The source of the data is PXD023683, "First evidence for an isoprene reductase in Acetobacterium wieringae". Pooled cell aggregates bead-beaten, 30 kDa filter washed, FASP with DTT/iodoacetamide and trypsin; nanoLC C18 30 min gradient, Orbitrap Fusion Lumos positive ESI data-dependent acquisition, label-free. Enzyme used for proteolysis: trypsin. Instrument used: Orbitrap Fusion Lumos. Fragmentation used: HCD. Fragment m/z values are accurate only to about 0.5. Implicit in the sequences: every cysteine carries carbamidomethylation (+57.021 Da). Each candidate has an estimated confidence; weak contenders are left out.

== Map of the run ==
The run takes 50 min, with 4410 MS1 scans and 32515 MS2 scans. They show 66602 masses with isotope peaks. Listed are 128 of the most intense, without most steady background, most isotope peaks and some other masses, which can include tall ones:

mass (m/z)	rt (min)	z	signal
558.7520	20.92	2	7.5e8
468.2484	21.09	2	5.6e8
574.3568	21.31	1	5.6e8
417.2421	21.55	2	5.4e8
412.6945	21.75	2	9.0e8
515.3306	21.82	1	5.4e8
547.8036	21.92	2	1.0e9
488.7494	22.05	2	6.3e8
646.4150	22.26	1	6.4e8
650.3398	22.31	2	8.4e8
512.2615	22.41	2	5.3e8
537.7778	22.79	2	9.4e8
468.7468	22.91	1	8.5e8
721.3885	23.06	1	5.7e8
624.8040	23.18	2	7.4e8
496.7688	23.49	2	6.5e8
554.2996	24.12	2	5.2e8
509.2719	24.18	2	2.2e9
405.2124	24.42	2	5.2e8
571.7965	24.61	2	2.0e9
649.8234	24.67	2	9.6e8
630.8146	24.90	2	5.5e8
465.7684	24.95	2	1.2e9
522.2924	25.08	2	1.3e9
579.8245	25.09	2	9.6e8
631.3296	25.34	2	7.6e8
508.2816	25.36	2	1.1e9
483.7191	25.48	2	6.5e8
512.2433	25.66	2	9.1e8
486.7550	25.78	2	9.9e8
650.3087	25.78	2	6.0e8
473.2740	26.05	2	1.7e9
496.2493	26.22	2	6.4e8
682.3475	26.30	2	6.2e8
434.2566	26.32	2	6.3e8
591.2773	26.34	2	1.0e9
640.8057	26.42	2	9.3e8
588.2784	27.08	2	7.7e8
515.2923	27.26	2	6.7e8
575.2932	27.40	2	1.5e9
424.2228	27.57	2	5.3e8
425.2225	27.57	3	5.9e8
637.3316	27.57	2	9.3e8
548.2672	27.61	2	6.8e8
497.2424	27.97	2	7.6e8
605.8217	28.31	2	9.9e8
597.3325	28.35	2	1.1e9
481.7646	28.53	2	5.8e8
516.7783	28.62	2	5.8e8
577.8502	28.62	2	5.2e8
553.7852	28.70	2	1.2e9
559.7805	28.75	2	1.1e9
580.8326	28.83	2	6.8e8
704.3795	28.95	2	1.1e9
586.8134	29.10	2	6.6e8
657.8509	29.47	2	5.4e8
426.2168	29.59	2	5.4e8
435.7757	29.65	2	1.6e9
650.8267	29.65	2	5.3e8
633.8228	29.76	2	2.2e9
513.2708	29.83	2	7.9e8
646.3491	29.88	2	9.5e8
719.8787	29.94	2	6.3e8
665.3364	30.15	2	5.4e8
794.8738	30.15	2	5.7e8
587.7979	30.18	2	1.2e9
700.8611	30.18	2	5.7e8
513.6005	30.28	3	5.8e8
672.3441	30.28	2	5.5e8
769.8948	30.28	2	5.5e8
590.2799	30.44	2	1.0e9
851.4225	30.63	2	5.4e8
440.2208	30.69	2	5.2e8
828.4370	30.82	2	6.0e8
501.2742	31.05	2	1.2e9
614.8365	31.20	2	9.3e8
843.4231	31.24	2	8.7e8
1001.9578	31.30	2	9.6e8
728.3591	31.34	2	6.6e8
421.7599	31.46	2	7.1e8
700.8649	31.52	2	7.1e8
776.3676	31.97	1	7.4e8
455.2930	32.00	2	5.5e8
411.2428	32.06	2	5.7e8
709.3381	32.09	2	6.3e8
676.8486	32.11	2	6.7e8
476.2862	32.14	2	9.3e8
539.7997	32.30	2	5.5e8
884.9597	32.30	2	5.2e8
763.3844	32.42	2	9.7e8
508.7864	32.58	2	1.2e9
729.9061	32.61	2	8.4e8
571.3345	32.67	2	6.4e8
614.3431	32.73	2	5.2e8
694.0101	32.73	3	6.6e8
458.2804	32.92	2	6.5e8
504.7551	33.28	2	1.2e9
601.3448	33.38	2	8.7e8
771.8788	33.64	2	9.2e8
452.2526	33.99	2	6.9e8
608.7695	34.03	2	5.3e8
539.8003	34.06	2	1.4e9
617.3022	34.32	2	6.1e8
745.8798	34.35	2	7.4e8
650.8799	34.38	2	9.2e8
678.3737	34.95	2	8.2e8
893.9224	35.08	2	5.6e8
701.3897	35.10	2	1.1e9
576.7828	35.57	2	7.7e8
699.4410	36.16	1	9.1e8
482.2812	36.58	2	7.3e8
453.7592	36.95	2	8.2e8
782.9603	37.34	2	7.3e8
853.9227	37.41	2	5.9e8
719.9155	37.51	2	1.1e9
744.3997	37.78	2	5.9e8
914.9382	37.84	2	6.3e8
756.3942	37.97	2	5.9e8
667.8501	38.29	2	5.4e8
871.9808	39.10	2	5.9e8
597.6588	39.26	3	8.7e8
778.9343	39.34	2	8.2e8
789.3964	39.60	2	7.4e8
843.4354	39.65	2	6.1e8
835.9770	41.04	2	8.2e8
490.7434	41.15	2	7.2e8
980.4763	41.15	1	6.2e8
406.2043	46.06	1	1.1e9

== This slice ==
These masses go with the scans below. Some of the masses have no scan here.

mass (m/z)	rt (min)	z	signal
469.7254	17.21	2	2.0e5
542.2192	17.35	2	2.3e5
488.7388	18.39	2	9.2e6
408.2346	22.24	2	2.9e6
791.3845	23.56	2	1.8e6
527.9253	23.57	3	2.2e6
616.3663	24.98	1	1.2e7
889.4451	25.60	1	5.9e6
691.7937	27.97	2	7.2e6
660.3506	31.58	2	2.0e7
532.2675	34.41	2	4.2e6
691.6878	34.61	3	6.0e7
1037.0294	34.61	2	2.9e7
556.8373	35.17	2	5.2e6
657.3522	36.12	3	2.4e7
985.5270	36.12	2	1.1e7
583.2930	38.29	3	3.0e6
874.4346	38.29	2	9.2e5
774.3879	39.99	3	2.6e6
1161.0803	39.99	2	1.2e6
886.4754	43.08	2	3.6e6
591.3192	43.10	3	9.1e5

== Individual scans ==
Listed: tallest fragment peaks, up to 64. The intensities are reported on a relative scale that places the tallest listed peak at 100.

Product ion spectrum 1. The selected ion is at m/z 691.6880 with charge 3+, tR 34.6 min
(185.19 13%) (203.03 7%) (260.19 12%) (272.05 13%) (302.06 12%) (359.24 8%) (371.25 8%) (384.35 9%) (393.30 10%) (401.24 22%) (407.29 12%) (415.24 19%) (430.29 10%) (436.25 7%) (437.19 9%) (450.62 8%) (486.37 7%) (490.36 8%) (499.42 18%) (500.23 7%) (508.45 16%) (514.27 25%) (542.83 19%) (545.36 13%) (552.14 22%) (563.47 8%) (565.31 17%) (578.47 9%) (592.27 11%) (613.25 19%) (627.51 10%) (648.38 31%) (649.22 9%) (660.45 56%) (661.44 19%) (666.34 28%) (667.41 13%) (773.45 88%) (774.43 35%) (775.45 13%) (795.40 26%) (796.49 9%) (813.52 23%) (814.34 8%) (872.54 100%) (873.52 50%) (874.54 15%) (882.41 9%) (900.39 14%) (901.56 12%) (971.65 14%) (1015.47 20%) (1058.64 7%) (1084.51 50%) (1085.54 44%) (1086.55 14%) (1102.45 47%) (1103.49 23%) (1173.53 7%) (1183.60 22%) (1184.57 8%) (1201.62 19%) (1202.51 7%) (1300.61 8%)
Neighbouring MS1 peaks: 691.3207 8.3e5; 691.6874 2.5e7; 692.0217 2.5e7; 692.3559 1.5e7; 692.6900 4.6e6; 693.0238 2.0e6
Likeliest peptide: AVHGAETFSDSVVIDDAVIK
Confidence in the match: near certain
Other contenders: nothing close
Ion assignments:
260.19 y2
359.24 y3
407.29 b8^2
430.29 y4
436.25 b5
486.37 y9^2
499.42 b10-H2O^2
508.45 b10^2
542.83 b11-H2O^2
545.36 y5
552.14 b11^2
565.31 b6
578.47 y11-H2O^2
592.27 b12-H2O^2
648.38 b7-H2O
649.22 b7-H2O iso1
660.45 y6
661.44 y6 iso1
666.34 b7
667.41 b7 iso1
773.45 y7
774.43 y7 iso1
795.40 b8-H2O
796.49 b8-H2O iso1
813.52 b8 or b16-H2O^2
872.54 y8
873.52 y8 iso1
882.41 b9-H2O
900.39 b9
971.65 y9
1015.47 b10
1058.64 y10
1084.51 b11-H2O
1085.54 b11-H2O iso1
1102.45 b11
1103.49 b11 iso1
1173.53 y11
1183.60 b12-H2O
1184.57 b12-H2O iso1
1201.62 b12
1202.51 b12 iso1
1300.61 b13

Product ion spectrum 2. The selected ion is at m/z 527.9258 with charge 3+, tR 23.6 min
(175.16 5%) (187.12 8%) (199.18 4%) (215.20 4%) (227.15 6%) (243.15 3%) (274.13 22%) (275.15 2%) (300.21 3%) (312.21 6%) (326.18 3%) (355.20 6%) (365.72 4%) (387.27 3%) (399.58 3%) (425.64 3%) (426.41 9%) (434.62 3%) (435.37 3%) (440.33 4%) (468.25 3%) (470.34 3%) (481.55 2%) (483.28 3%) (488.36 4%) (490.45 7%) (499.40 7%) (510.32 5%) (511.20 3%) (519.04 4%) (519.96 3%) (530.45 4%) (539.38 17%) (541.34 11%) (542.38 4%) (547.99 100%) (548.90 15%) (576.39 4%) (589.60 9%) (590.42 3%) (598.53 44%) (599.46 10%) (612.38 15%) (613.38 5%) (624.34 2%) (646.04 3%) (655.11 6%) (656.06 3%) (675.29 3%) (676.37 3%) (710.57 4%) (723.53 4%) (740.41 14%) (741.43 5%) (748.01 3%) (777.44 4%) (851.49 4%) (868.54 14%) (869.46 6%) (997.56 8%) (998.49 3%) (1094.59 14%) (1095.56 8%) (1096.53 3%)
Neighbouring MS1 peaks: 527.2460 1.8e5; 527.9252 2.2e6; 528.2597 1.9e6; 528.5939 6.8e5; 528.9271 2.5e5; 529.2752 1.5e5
Likeliest peptide: SGELTPEQQATQHR
Confidence in the match: near certain
Other contenders: nothing close
Ion assignments:
175.16 y1
274.13 b3
312.21 y2
387.27 b4
440.33 y3
488.36 b5
541.34 y4
542.38 y4 iso1
547.99 y9^2
589.60 y10-H2O^2
598.53 y10^2
612.38 y5
613.38 y5 iso1
740.41 y6
741.43 y6 iso1
748.01 y13^2
851.49 y7-NH3
868.54 y7
869.46 y7 iso1
997.56 y8
998.49 y8 iso1
1094.59 y9
1095.56 y9 iso1

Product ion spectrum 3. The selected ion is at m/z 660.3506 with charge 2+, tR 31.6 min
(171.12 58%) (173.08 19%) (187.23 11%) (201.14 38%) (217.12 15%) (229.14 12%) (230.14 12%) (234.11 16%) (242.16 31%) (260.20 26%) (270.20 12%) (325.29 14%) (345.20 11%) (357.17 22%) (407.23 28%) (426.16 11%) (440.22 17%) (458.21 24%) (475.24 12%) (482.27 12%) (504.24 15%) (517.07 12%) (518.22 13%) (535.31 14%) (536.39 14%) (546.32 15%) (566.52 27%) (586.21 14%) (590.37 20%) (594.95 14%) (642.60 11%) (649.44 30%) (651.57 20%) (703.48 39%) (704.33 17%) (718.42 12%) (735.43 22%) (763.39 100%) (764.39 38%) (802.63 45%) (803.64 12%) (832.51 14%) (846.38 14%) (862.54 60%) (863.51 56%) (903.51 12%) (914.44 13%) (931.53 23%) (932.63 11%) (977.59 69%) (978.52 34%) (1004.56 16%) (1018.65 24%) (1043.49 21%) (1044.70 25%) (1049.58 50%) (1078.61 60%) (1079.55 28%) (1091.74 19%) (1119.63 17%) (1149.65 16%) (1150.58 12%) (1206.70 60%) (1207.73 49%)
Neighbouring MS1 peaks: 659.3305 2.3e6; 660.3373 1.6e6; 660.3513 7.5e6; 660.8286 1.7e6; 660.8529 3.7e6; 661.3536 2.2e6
Likeliest peptide: LGATDVNNQFLK
Confidence in the match: near certain
Other contenders: nothing close
Ion assignments:
171.12 b2
242.16 b3
260.20 y2
325.29 b4-H2O
407.23 y3
440.22 b5-H2O
458.21 b5
535.31 y4
649.44 y5
651.57 prec-H2O^2
763.39 y6
764.39 y6 iso1
862.54 y7
977.59 y8
978.52 y8 iso1
1043.49 b10-NH3
1078.61 y9
1079.55 y9 iso1
1149.65 y10
1150.58 y10 iso1
1206.70 y11
1207.73 y11 iso1

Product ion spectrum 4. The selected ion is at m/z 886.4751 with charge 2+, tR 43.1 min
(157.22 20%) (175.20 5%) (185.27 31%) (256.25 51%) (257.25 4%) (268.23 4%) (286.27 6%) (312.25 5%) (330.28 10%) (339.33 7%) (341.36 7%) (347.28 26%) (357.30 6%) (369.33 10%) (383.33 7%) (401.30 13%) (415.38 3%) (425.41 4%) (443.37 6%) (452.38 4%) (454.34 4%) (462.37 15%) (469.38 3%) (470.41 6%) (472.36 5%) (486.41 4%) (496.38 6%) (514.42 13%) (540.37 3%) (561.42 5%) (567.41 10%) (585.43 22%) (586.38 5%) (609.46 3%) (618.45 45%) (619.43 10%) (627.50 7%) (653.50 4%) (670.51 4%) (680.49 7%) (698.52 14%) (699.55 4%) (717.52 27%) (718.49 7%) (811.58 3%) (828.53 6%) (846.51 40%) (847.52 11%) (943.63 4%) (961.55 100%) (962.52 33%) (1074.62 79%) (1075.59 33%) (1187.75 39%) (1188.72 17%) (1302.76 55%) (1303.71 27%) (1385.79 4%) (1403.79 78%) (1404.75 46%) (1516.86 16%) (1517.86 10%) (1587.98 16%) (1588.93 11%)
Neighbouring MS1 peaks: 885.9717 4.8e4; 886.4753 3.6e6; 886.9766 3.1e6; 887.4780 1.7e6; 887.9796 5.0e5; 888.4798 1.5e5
Likeliest peptide: AIALTDLIDEVGVDATR
Confidence in the match: near certain
Other contenders: nothing close
Ion assignments:
157.22 a2 or y1-H2O
175.20 y1
185.27 b2
256.25 b3
330.28 y3-NH3
341.36 a4
347.28 y3
369.33 b4
452.38 b5-H2O
462.37 y4
470.41 b5
472.36 y9-H2O^2
561.42 y5
567.41 b6-H2O
585.43 b6
586.38 b6 iso1
618.45 y6
619.43 y6 iso1
670.51 a7
680.49 b7-H2O
698.52 b7
717.52 y7
718.49 y7 iso1
811.58 b8
828.53 y8-H2O
846.51 y8
847.52 y8 iso1
943.63 y9-H2O
961.55 y9
962.52 y9 iso1
1074.62 y10
1075.59 y10 iso1
1187.75 y11
1188.72 y11 iso1
1302.76 y12
1303.71 y12 iso1
1385.79 y13-H2O
1403.79 y13
1404.75 y13 iso1
1516.86 y14
1517.86 y14 iso1
1587.98 y15
1588.93 y15 iso1

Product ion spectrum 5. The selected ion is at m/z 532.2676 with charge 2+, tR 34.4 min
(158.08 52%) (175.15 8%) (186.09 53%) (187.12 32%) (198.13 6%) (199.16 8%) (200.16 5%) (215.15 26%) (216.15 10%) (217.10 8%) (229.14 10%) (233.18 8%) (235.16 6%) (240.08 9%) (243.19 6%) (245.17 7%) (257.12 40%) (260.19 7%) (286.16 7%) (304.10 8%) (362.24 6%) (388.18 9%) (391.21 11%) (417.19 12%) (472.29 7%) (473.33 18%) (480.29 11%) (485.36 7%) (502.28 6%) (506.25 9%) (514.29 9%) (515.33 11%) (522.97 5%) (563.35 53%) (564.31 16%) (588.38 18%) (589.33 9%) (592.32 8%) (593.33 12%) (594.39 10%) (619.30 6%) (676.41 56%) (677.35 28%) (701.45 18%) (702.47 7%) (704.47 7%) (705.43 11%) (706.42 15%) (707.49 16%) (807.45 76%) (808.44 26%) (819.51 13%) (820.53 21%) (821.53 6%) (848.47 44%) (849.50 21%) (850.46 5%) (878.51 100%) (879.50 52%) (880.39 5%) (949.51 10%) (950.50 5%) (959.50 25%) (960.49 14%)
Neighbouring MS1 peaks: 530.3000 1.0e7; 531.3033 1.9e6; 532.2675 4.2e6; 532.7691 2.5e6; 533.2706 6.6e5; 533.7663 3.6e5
Likeliest peptide: NAAMLGDMLK
Confidence in the match: toss-up
Other contenders: NAAMIGDMLK - toss-up
Ion assignments for the leading candidate:
158.08 a2
186.09 b2
229.14 a3
240.08 b3-NH3
243.19 y2-NH3
257.12 b3
260.19 y2
388.18 b4
391.21 y3
473.33 a5
506.25 y4
563.35 y5
564.31 y5 iso1
676.41 y6
677.35 y6 iso1
807.45 y7
808.44 y7 iso1
878.51 y8
879.50 y8 iso1
949.51 y9
950.50 y9 iso1

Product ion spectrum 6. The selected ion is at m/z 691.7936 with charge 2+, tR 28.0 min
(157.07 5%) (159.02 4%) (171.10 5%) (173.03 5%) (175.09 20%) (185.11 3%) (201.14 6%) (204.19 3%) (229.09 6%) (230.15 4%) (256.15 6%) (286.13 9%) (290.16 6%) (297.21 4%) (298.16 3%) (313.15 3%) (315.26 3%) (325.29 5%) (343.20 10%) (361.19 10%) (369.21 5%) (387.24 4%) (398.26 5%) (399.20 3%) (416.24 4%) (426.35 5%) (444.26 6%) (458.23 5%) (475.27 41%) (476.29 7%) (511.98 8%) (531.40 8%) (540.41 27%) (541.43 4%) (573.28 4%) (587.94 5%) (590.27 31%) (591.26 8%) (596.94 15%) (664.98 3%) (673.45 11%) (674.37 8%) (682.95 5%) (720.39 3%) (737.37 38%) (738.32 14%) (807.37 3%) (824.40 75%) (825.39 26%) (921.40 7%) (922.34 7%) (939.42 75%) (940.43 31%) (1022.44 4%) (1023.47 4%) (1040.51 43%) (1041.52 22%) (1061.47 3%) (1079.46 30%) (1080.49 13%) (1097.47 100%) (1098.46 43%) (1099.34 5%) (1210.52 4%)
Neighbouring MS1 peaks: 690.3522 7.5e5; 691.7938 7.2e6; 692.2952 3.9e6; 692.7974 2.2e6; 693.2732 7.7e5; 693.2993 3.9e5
Likeliest peptide: GDLGTDSFDNADR
Confidence in the match: near certain
Other contenders: nothing close
Ion assignments:
157.07 y1-H2O
173.03 b2
175.09 y1
286.13 b3
290.16 y2
315.26 a4
325.29 b4-H2O
343.20 b4
361.19 y3
369.21 y6^2
416.24 a5
426.35 b5-H2O
444.26 b5
458.23 y4-NH3
475.27 y4
476.29 y4 iso1
511.98 y9-H2O^2
540.41 y10-H2O^2
573.28 y5-NH3
590.27 y5
591.26 y5 iso1
596.94 y11-H2O^2
682.95 prec-H2O^2
720.39 y6-NH3
737.37 y6
738.32 y6 iso1
807.37 y7-NH3
824.40 y7
825.39 y7 iso1
921.40 y8-H2O
922.34 y8-NH3
939.42 y8
940.43 y8 iso1
1023.47 y9-NH3
1040.51 y9
1041.52 y9 iso1
1097.47 y10
1098.46 y10 iso1
1210.52 y11

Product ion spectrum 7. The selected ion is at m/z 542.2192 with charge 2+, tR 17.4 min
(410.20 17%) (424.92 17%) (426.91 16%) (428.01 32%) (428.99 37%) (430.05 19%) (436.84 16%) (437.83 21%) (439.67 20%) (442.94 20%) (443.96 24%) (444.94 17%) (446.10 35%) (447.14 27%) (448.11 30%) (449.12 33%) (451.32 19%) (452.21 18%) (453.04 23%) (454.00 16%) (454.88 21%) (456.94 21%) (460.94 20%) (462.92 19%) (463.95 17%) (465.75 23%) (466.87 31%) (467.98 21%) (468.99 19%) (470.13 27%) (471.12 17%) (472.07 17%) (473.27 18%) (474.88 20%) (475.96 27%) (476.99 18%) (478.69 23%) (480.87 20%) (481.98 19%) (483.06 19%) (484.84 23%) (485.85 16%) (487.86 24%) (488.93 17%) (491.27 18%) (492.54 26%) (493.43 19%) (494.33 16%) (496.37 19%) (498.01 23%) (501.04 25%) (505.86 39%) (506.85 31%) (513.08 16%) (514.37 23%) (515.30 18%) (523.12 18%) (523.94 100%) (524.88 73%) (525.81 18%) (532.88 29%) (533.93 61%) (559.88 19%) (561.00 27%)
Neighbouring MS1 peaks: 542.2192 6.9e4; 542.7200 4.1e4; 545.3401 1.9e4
Likeliest peptide: RCEDSCTR
Confidence in the match: very likely
Other contenders: nothing close
Ion assignments:
446.10 b3

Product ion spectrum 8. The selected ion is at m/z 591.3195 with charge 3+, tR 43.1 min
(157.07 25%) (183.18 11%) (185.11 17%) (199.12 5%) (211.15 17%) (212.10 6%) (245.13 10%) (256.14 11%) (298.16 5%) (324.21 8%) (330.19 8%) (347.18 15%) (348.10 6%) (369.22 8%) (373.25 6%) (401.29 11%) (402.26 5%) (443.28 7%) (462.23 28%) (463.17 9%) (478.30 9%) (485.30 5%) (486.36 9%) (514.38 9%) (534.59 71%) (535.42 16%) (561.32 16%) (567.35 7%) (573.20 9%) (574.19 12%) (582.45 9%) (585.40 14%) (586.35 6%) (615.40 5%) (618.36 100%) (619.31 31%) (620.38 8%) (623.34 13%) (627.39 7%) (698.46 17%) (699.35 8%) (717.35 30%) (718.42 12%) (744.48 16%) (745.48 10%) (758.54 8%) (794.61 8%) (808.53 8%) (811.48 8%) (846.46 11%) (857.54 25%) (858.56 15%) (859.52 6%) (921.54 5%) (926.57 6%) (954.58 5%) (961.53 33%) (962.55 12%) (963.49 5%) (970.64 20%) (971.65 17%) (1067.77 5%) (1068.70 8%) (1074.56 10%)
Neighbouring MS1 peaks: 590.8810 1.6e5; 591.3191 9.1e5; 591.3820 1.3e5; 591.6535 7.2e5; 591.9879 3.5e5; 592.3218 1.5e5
The same neutral mass as scan 4, at another charge and at about the same time. Shared peaks include that scan's y3, y4, y5, y6, y7, y8, y9 and y10.
Likeliest peptide: AIALTDLIDEVGVDATR
Confidence in the match: near certain
Other contenders: nothing close
Ion assignments:
157.07 a2 or y1-H2O
185.11 b2
256.14 b3
330.19 y3-NH3
347.18 y3
369.22 b4
462.23 y4
463.17 y4 iso1
561.32 y5
567.35 b6-H2O
618.36 y6
619.31 y6 iso1
698.46 b7
717.35 y7
718.42 y7 iso1
794.61 y15^2
811.48 b8
846.46 y8
926.57 b9
961.53 y9
962.55 y9 iso1
1074.56 y10

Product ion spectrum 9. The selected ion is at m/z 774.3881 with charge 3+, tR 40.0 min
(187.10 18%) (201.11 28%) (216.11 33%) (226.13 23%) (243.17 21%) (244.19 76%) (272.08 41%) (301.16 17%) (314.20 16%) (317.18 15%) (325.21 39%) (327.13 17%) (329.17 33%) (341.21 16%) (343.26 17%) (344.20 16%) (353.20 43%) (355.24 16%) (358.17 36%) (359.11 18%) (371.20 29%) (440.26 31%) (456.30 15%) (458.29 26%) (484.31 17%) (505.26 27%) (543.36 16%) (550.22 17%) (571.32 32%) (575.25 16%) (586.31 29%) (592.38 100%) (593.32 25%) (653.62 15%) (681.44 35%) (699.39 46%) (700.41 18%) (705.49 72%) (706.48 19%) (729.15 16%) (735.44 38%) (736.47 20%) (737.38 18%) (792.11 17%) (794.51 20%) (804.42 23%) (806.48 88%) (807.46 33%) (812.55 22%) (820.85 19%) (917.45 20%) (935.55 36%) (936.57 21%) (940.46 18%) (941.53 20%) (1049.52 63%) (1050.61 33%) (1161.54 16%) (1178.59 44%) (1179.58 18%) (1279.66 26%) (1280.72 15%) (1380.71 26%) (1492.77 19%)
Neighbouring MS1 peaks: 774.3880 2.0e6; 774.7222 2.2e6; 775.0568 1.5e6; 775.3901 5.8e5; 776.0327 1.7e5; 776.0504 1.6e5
Likeliest peptide: EAAVSQILETTENETLSFNPK
Confidence in the match: near certain
Other contenders: nothing close
Ion assignments:
201.11 b2
226.13 y2-H2O
244.19 y2
272.08 b3
341.21 y3-NH3
343.26 a4
353.20 b4-H2O or y6^2
358.17 y3
371.20 b4
440.26 b5-H2O
458.29 b5
505.26 y4
575.25 y5-NH3
586.31 b6
592.38 y5
593.32 y5 iso1
699.39 b7
700.41 b7 iso1
705.49 y6
706.48 y6 iso1
794.51 b8-H2O
806.48 y7
807.46 y7 iso1
812.55 b8
917.45 y8-H2O
935.55 y8
936.57 y8 iso1
941.53 b9
1049.52 y9
1050.61 y9 iso1
1161.54 y10-NH3
1178.59 y10
1179.58 y10 iso1
1279.66 y11
1280.72 y11 iso1
1380.71 y12

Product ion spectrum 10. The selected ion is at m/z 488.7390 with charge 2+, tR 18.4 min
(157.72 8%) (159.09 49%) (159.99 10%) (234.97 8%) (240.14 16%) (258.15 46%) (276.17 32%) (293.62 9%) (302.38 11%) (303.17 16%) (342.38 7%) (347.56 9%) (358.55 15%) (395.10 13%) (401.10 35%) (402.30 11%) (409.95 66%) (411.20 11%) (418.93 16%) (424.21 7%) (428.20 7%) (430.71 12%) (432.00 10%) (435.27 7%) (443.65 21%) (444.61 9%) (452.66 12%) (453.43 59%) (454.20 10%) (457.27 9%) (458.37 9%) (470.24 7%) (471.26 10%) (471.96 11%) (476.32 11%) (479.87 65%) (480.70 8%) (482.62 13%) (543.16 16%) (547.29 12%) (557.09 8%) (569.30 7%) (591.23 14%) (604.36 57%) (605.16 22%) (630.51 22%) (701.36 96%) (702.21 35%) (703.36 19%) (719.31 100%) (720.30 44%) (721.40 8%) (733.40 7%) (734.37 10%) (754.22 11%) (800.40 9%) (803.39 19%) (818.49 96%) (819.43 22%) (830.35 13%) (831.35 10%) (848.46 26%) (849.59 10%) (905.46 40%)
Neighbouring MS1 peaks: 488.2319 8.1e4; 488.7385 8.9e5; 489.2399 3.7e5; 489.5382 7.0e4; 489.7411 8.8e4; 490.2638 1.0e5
Likeliest peptide: ASVDGRDEK
Confidence in the match: near certain
Other contenders: nothing close
Ion assignments:
159.09 b2
240.14 b3-H2O
258.15 b3
276.17 y2
409.95 y7^2
453.43 y8^2
479.87 prec-H2O^2
547.29 y4
569.30 b6-NH3
604.36 y5
605.16 y5 iso1
701.36 b7
702.21 b7 iso1
719.31 y6
720.30 y6 iso1
800.40 y7-H2O
818.49 y7
819.43 y7 iso1
830.35 b8
905.46 y8

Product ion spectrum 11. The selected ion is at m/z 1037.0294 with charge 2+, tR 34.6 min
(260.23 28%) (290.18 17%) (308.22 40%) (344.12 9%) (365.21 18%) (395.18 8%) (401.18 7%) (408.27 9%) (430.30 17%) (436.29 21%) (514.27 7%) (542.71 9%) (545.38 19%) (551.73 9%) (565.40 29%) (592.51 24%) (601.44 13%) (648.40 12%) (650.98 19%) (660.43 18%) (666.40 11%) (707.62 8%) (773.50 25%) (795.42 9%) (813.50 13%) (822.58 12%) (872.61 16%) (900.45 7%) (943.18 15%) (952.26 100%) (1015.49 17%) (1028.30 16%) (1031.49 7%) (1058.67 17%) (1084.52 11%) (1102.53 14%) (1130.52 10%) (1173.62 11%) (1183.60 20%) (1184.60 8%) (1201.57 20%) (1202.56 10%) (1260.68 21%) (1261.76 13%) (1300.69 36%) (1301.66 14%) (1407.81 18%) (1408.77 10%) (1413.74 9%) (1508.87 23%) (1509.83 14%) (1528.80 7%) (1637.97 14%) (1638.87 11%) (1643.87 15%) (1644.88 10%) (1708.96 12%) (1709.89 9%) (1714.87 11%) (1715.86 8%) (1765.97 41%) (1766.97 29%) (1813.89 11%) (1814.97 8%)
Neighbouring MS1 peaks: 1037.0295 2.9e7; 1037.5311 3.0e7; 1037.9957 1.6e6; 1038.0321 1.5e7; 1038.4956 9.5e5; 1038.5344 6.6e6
Same neutral mass as scan 1, in a different charge state and at about the same time. Recurring here: that scan's y2, y4, y5, y6, y7, y8, y10 and y11.
Likeliest peptide: AVHGAETFSDSVVIDDAVIK
Confidence in the match: near certain
Other contenders: nothing close
Ion assignments:
260.23 y2
290.18 b3-H2O
308.22 b3
365.21 b4
408.27 a5
430.30 y4
436.29 b5
545.38 y5
565.40 b6
601.44 b12^2
648.40 b7-H2O
650.98 b13^2
660.43 y6
666.40 b7
707.62 b14^2
773.50 y7
795.42 b8-H2O
813.50 b8
822.58 b16^2
872.61 y8
900.45 b9
943.18 y18-H2O^2
952.26 y18^2
1015.49 b10
1028.30 prec-H2O^2
1058.67 y10
1084.52 b11-H2O
1102.53 b11
1173.62 y11
1183.60 b12-H2O
1201.57 b12
1202.56 b12 iso1
1260.68 y12
1261.76 y12 iso1
1300.69 b13
1301.66 b13 iso1
1407.81 y13
1408.77 y13 iso1
1413.74 b14
1508.87 y14
1509.83 y14 iso1
1528.80 b15
1637.97 y15
1638.87 y15 iso1
1643.87 b16
1644.88 b16 iso1
1708.96 y16
1709.89 y16 iso1
1714.87 b17
1715.86 b17 iso1
1765.97 y17
1766.97 y17 iso1
1813.89 b18
1814.97 b18 iso1

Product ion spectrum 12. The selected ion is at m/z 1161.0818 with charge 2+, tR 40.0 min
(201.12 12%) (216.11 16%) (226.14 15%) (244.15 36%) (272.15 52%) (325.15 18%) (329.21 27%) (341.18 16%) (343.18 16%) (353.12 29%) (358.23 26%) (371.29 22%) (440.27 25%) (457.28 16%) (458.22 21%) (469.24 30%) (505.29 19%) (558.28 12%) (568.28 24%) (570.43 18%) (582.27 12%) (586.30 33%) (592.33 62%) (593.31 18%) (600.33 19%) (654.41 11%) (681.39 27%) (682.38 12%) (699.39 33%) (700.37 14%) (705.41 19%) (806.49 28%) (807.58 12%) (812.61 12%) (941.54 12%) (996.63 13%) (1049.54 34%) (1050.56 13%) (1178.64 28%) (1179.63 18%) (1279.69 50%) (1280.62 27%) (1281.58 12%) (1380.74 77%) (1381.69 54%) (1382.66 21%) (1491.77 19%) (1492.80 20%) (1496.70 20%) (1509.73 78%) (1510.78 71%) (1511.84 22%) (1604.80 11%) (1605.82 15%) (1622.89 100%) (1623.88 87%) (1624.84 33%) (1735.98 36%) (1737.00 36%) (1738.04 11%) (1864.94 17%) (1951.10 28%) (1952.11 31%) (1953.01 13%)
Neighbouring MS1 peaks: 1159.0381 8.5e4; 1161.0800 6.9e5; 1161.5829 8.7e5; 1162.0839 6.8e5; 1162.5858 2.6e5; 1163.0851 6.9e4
The same neutral mass as scan 9, at another charge and at about the same time. Shared peaks include that scan's y4, y5, y6, y7, y9, y10, y11 and y12.
Likeliest peptide: EAAVSQILETTENETLSFNPK
Confidence in the match: near certain
Other contenders: nothing close
Ion assignments:
201.12 b2
226.14 y2-H2O
244.15 y2 or a3
272.15 b3
341.18 y3-NH3
343.18 a4
353.12 b4-H2O
358.23 y3
371.29 b4
440.27 b5-H2O
458.22 b5
505.29 y4
558.28 a6
568.28 b6-H2O
586.30 b6
592.33 y5
593.31 y5 iso1
681.39 b7-H2O
699.39 b7
700.37 b7 iso1
705.41 y6
806.49 y7
807.58 y7 iso1
812.61 b8
941.54 b9
1049.54 y9
1050.56 y9 iso1
1178.64 y10
1179.63 y10 iso1
1279.69 y11
1280.62 y11 iso1
1380.74 y12
1381.69 y12 iso1
1491.77 y13-H2O
1492.80 y13-NH3
1509.73 y13
1510.78 y13 iso1
1604.80 y14-H2O
1605.82 y14-NH3
1622.89 y14
1623.88 y14 iso1
1735.98 y15
1737.00 y15 iso1
1951.10 y17
1952.11 y17 iso1

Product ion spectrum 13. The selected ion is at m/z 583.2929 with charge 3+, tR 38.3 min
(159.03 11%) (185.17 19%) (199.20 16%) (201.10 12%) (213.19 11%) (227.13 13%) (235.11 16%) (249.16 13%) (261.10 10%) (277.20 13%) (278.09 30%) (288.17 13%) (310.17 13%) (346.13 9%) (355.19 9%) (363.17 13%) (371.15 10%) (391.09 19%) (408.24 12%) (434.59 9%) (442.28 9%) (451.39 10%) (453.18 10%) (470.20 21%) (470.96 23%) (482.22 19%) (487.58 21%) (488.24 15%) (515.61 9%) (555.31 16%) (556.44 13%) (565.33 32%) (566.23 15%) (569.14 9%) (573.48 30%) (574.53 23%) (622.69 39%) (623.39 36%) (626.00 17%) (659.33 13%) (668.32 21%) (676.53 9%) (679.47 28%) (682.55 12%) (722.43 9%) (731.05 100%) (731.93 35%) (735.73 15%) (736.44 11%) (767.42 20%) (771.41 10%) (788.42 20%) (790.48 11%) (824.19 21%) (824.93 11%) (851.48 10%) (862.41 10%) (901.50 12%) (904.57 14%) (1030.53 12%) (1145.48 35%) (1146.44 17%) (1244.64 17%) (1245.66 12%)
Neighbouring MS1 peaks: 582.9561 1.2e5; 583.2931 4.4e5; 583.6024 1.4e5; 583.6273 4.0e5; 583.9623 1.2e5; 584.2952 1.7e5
Likeliest peptide: GGYLIVDELENHFNK
Confidence in the match: near certain
Other contenders: nothing close
Ion assignments:
261.10 y2
278.09 b3
391.09 b4
408.24 y3
451.39 y7^2
515.61 y8^2
573.48 y9^2
622.69 y10^2
659.33 y5
679.47 y11^2
771.41 y6-NH3
788.42 y6
901.50 y7
1030.53 y8
1145.48 y9
1146.44 y9 iso1
1244.64 y10
1245.66 y10 iso1

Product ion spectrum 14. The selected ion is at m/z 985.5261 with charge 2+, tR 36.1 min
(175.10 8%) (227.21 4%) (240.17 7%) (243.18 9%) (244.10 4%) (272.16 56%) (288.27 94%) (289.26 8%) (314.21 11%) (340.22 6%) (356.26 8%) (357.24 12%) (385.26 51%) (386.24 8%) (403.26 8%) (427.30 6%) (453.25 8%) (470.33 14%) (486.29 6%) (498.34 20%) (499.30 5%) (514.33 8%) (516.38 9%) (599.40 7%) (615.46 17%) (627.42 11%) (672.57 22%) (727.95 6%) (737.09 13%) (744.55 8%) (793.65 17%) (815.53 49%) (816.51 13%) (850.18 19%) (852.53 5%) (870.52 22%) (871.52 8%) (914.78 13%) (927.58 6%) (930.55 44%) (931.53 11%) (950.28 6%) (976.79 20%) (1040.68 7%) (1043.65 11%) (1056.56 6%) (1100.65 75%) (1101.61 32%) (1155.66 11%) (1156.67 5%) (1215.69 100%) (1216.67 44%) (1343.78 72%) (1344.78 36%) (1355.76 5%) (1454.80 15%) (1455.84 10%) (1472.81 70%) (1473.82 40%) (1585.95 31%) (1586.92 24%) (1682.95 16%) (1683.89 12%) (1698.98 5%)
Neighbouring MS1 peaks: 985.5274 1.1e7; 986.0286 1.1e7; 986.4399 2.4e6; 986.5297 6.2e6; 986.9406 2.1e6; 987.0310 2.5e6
Likeliest peptide: AAELLEKDGIDAEVIDLR
Confidence in the match: near certain
Other contenders: nothing close
Ion assignments:
175.10 y1
272.16 b3
288.27 y2
357.24 a4
385.26 b4
403.26 y3
470.33 a5
498.34 b5
516.38 y4
599.40 a6
615.46 y5
627.42 b6
672.57 y12^2
737.09 y13^2
744.55 y6
793.65 y14^2
815.53 y7
816.51 y7 iso1
850.18 y15^2
852.53 b8-H2O
870.52 b8
871.52 b8 iso1
914.78 y16^2
927.58 b9
930.55 y8
931.53 y8 iso1
950.28 y17^2
976.79 prec-H2O^2
1040.68 b10
1043.65 y9
1100.65 y10
1101.61 y10 iso1
1155.66 b11
1156.67 b11 iso1
1215.69 y11
1216.67 y11 iso1
1343.78 y12
1344.78 y12 iso1
1355.76 b13
1454.80 b14
1472.81 y13
1473.82 y13 iso1
1585.95 y14
1586.92 y14 iso1
1682.95 b16
1683.89 b16 iso1
1698.98 y15

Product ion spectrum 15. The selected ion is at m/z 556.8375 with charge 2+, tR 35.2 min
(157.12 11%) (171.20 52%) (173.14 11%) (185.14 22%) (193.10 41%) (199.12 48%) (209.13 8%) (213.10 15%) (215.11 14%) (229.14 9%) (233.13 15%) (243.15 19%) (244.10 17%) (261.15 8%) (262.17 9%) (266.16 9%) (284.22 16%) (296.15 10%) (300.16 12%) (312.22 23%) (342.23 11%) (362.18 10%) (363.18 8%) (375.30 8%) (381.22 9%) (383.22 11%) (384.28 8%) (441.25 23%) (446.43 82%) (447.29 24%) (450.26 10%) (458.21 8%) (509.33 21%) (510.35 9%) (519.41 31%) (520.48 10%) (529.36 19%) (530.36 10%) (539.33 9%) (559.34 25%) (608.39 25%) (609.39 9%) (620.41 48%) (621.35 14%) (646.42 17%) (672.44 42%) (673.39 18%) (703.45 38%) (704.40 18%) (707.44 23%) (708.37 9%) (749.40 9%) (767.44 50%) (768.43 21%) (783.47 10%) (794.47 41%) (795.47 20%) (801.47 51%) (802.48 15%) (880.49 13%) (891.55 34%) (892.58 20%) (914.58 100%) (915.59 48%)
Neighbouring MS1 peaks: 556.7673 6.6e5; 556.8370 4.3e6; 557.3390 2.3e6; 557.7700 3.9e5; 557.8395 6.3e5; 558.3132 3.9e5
Likeliest peptide: VVLELLNNAK
Confidence in the match: likely
Other contenders: nothing close
Ion assignments:
171.20 a2
199.12 b2
284.22 a3
312.22 b3
441.25 b4
446.43 y4
447.29 y4 iso1
458.21 y8^2
559.34 y5
672.44 y6
673.39 y6 iso1
783.47 y7-H2O
801.47 y7
802.48 y7 iso1
914.58 y8
915.59 y8 iso1

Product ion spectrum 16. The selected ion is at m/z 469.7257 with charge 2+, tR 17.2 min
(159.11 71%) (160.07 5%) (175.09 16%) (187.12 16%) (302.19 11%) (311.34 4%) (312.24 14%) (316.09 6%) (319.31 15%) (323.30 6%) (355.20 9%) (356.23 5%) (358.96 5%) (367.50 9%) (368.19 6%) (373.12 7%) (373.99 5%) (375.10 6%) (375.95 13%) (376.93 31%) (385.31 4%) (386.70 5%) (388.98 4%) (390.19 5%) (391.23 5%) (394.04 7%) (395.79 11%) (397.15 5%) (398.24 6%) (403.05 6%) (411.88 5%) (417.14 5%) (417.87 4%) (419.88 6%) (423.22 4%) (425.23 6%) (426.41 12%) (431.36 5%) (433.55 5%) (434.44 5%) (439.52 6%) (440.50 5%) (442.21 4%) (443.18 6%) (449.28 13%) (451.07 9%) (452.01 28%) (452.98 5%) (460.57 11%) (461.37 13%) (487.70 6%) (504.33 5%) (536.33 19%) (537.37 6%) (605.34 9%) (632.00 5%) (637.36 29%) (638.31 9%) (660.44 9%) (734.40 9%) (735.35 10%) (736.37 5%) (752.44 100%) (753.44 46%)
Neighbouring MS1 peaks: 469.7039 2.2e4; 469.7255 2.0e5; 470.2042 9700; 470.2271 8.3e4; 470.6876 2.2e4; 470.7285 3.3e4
Likeliest peptide: SVDTSHHR
Confidence in the match: near certain
Other contenders: nothing close
Ion assignments:
159.11 a2
175.09 y1
187.12 b2
302.19 b3
312.24 y2
319.31 y5^2
376.93 y6^2
385.31 b4-H2O
426.41 y7^2
431.36 y3-H2O
449.28 y3
460.57 prec-H2O^2
536.33 y4
537.37 y4 iso1
637.36 y5
638.31 y5 iso1
734.40 y6-H2O
735.35 y6-NH3
752.44 y6
753.44 y6 iso1

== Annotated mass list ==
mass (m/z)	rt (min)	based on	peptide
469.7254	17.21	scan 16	SVDTSHHR
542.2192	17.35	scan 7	RCEDSCTR
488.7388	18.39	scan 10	ASVDGRDEK
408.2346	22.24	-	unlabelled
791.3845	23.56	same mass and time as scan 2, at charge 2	SGELTPEQQATQHR
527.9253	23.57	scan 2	SGELTPEQQATQHR
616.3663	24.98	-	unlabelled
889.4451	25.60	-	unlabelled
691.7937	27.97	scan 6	GDLGTDSFDNADR
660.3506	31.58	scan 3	LGATDVNNQFLK
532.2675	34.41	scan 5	NAAMLGDMLK (I or L uncertain)
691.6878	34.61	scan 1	AVHGAETFSDSVVIDDAVIK
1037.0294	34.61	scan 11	AVHGAETFSDSVVIDDAVIK
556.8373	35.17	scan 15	VVLELLNNAK (uncertain)
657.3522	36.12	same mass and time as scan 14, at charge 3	AAELLEKDGIDAEVIDLR
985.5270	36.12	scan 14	AAELLEKDGIDAEVIDLR
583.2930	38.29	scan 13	GGYLIVDELENHFNK
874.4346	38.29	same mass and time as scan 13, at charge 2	GGYLIVDELENHFNK
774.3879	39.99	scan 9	EAAVSQILETTENETLSFNPK
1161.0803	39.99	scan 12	EAAVSQILETTENETLSFNPK
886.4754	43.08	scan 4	AIALTDLIDEVGVDATR
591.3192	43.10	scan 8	AIALTDLIDEVGVDATR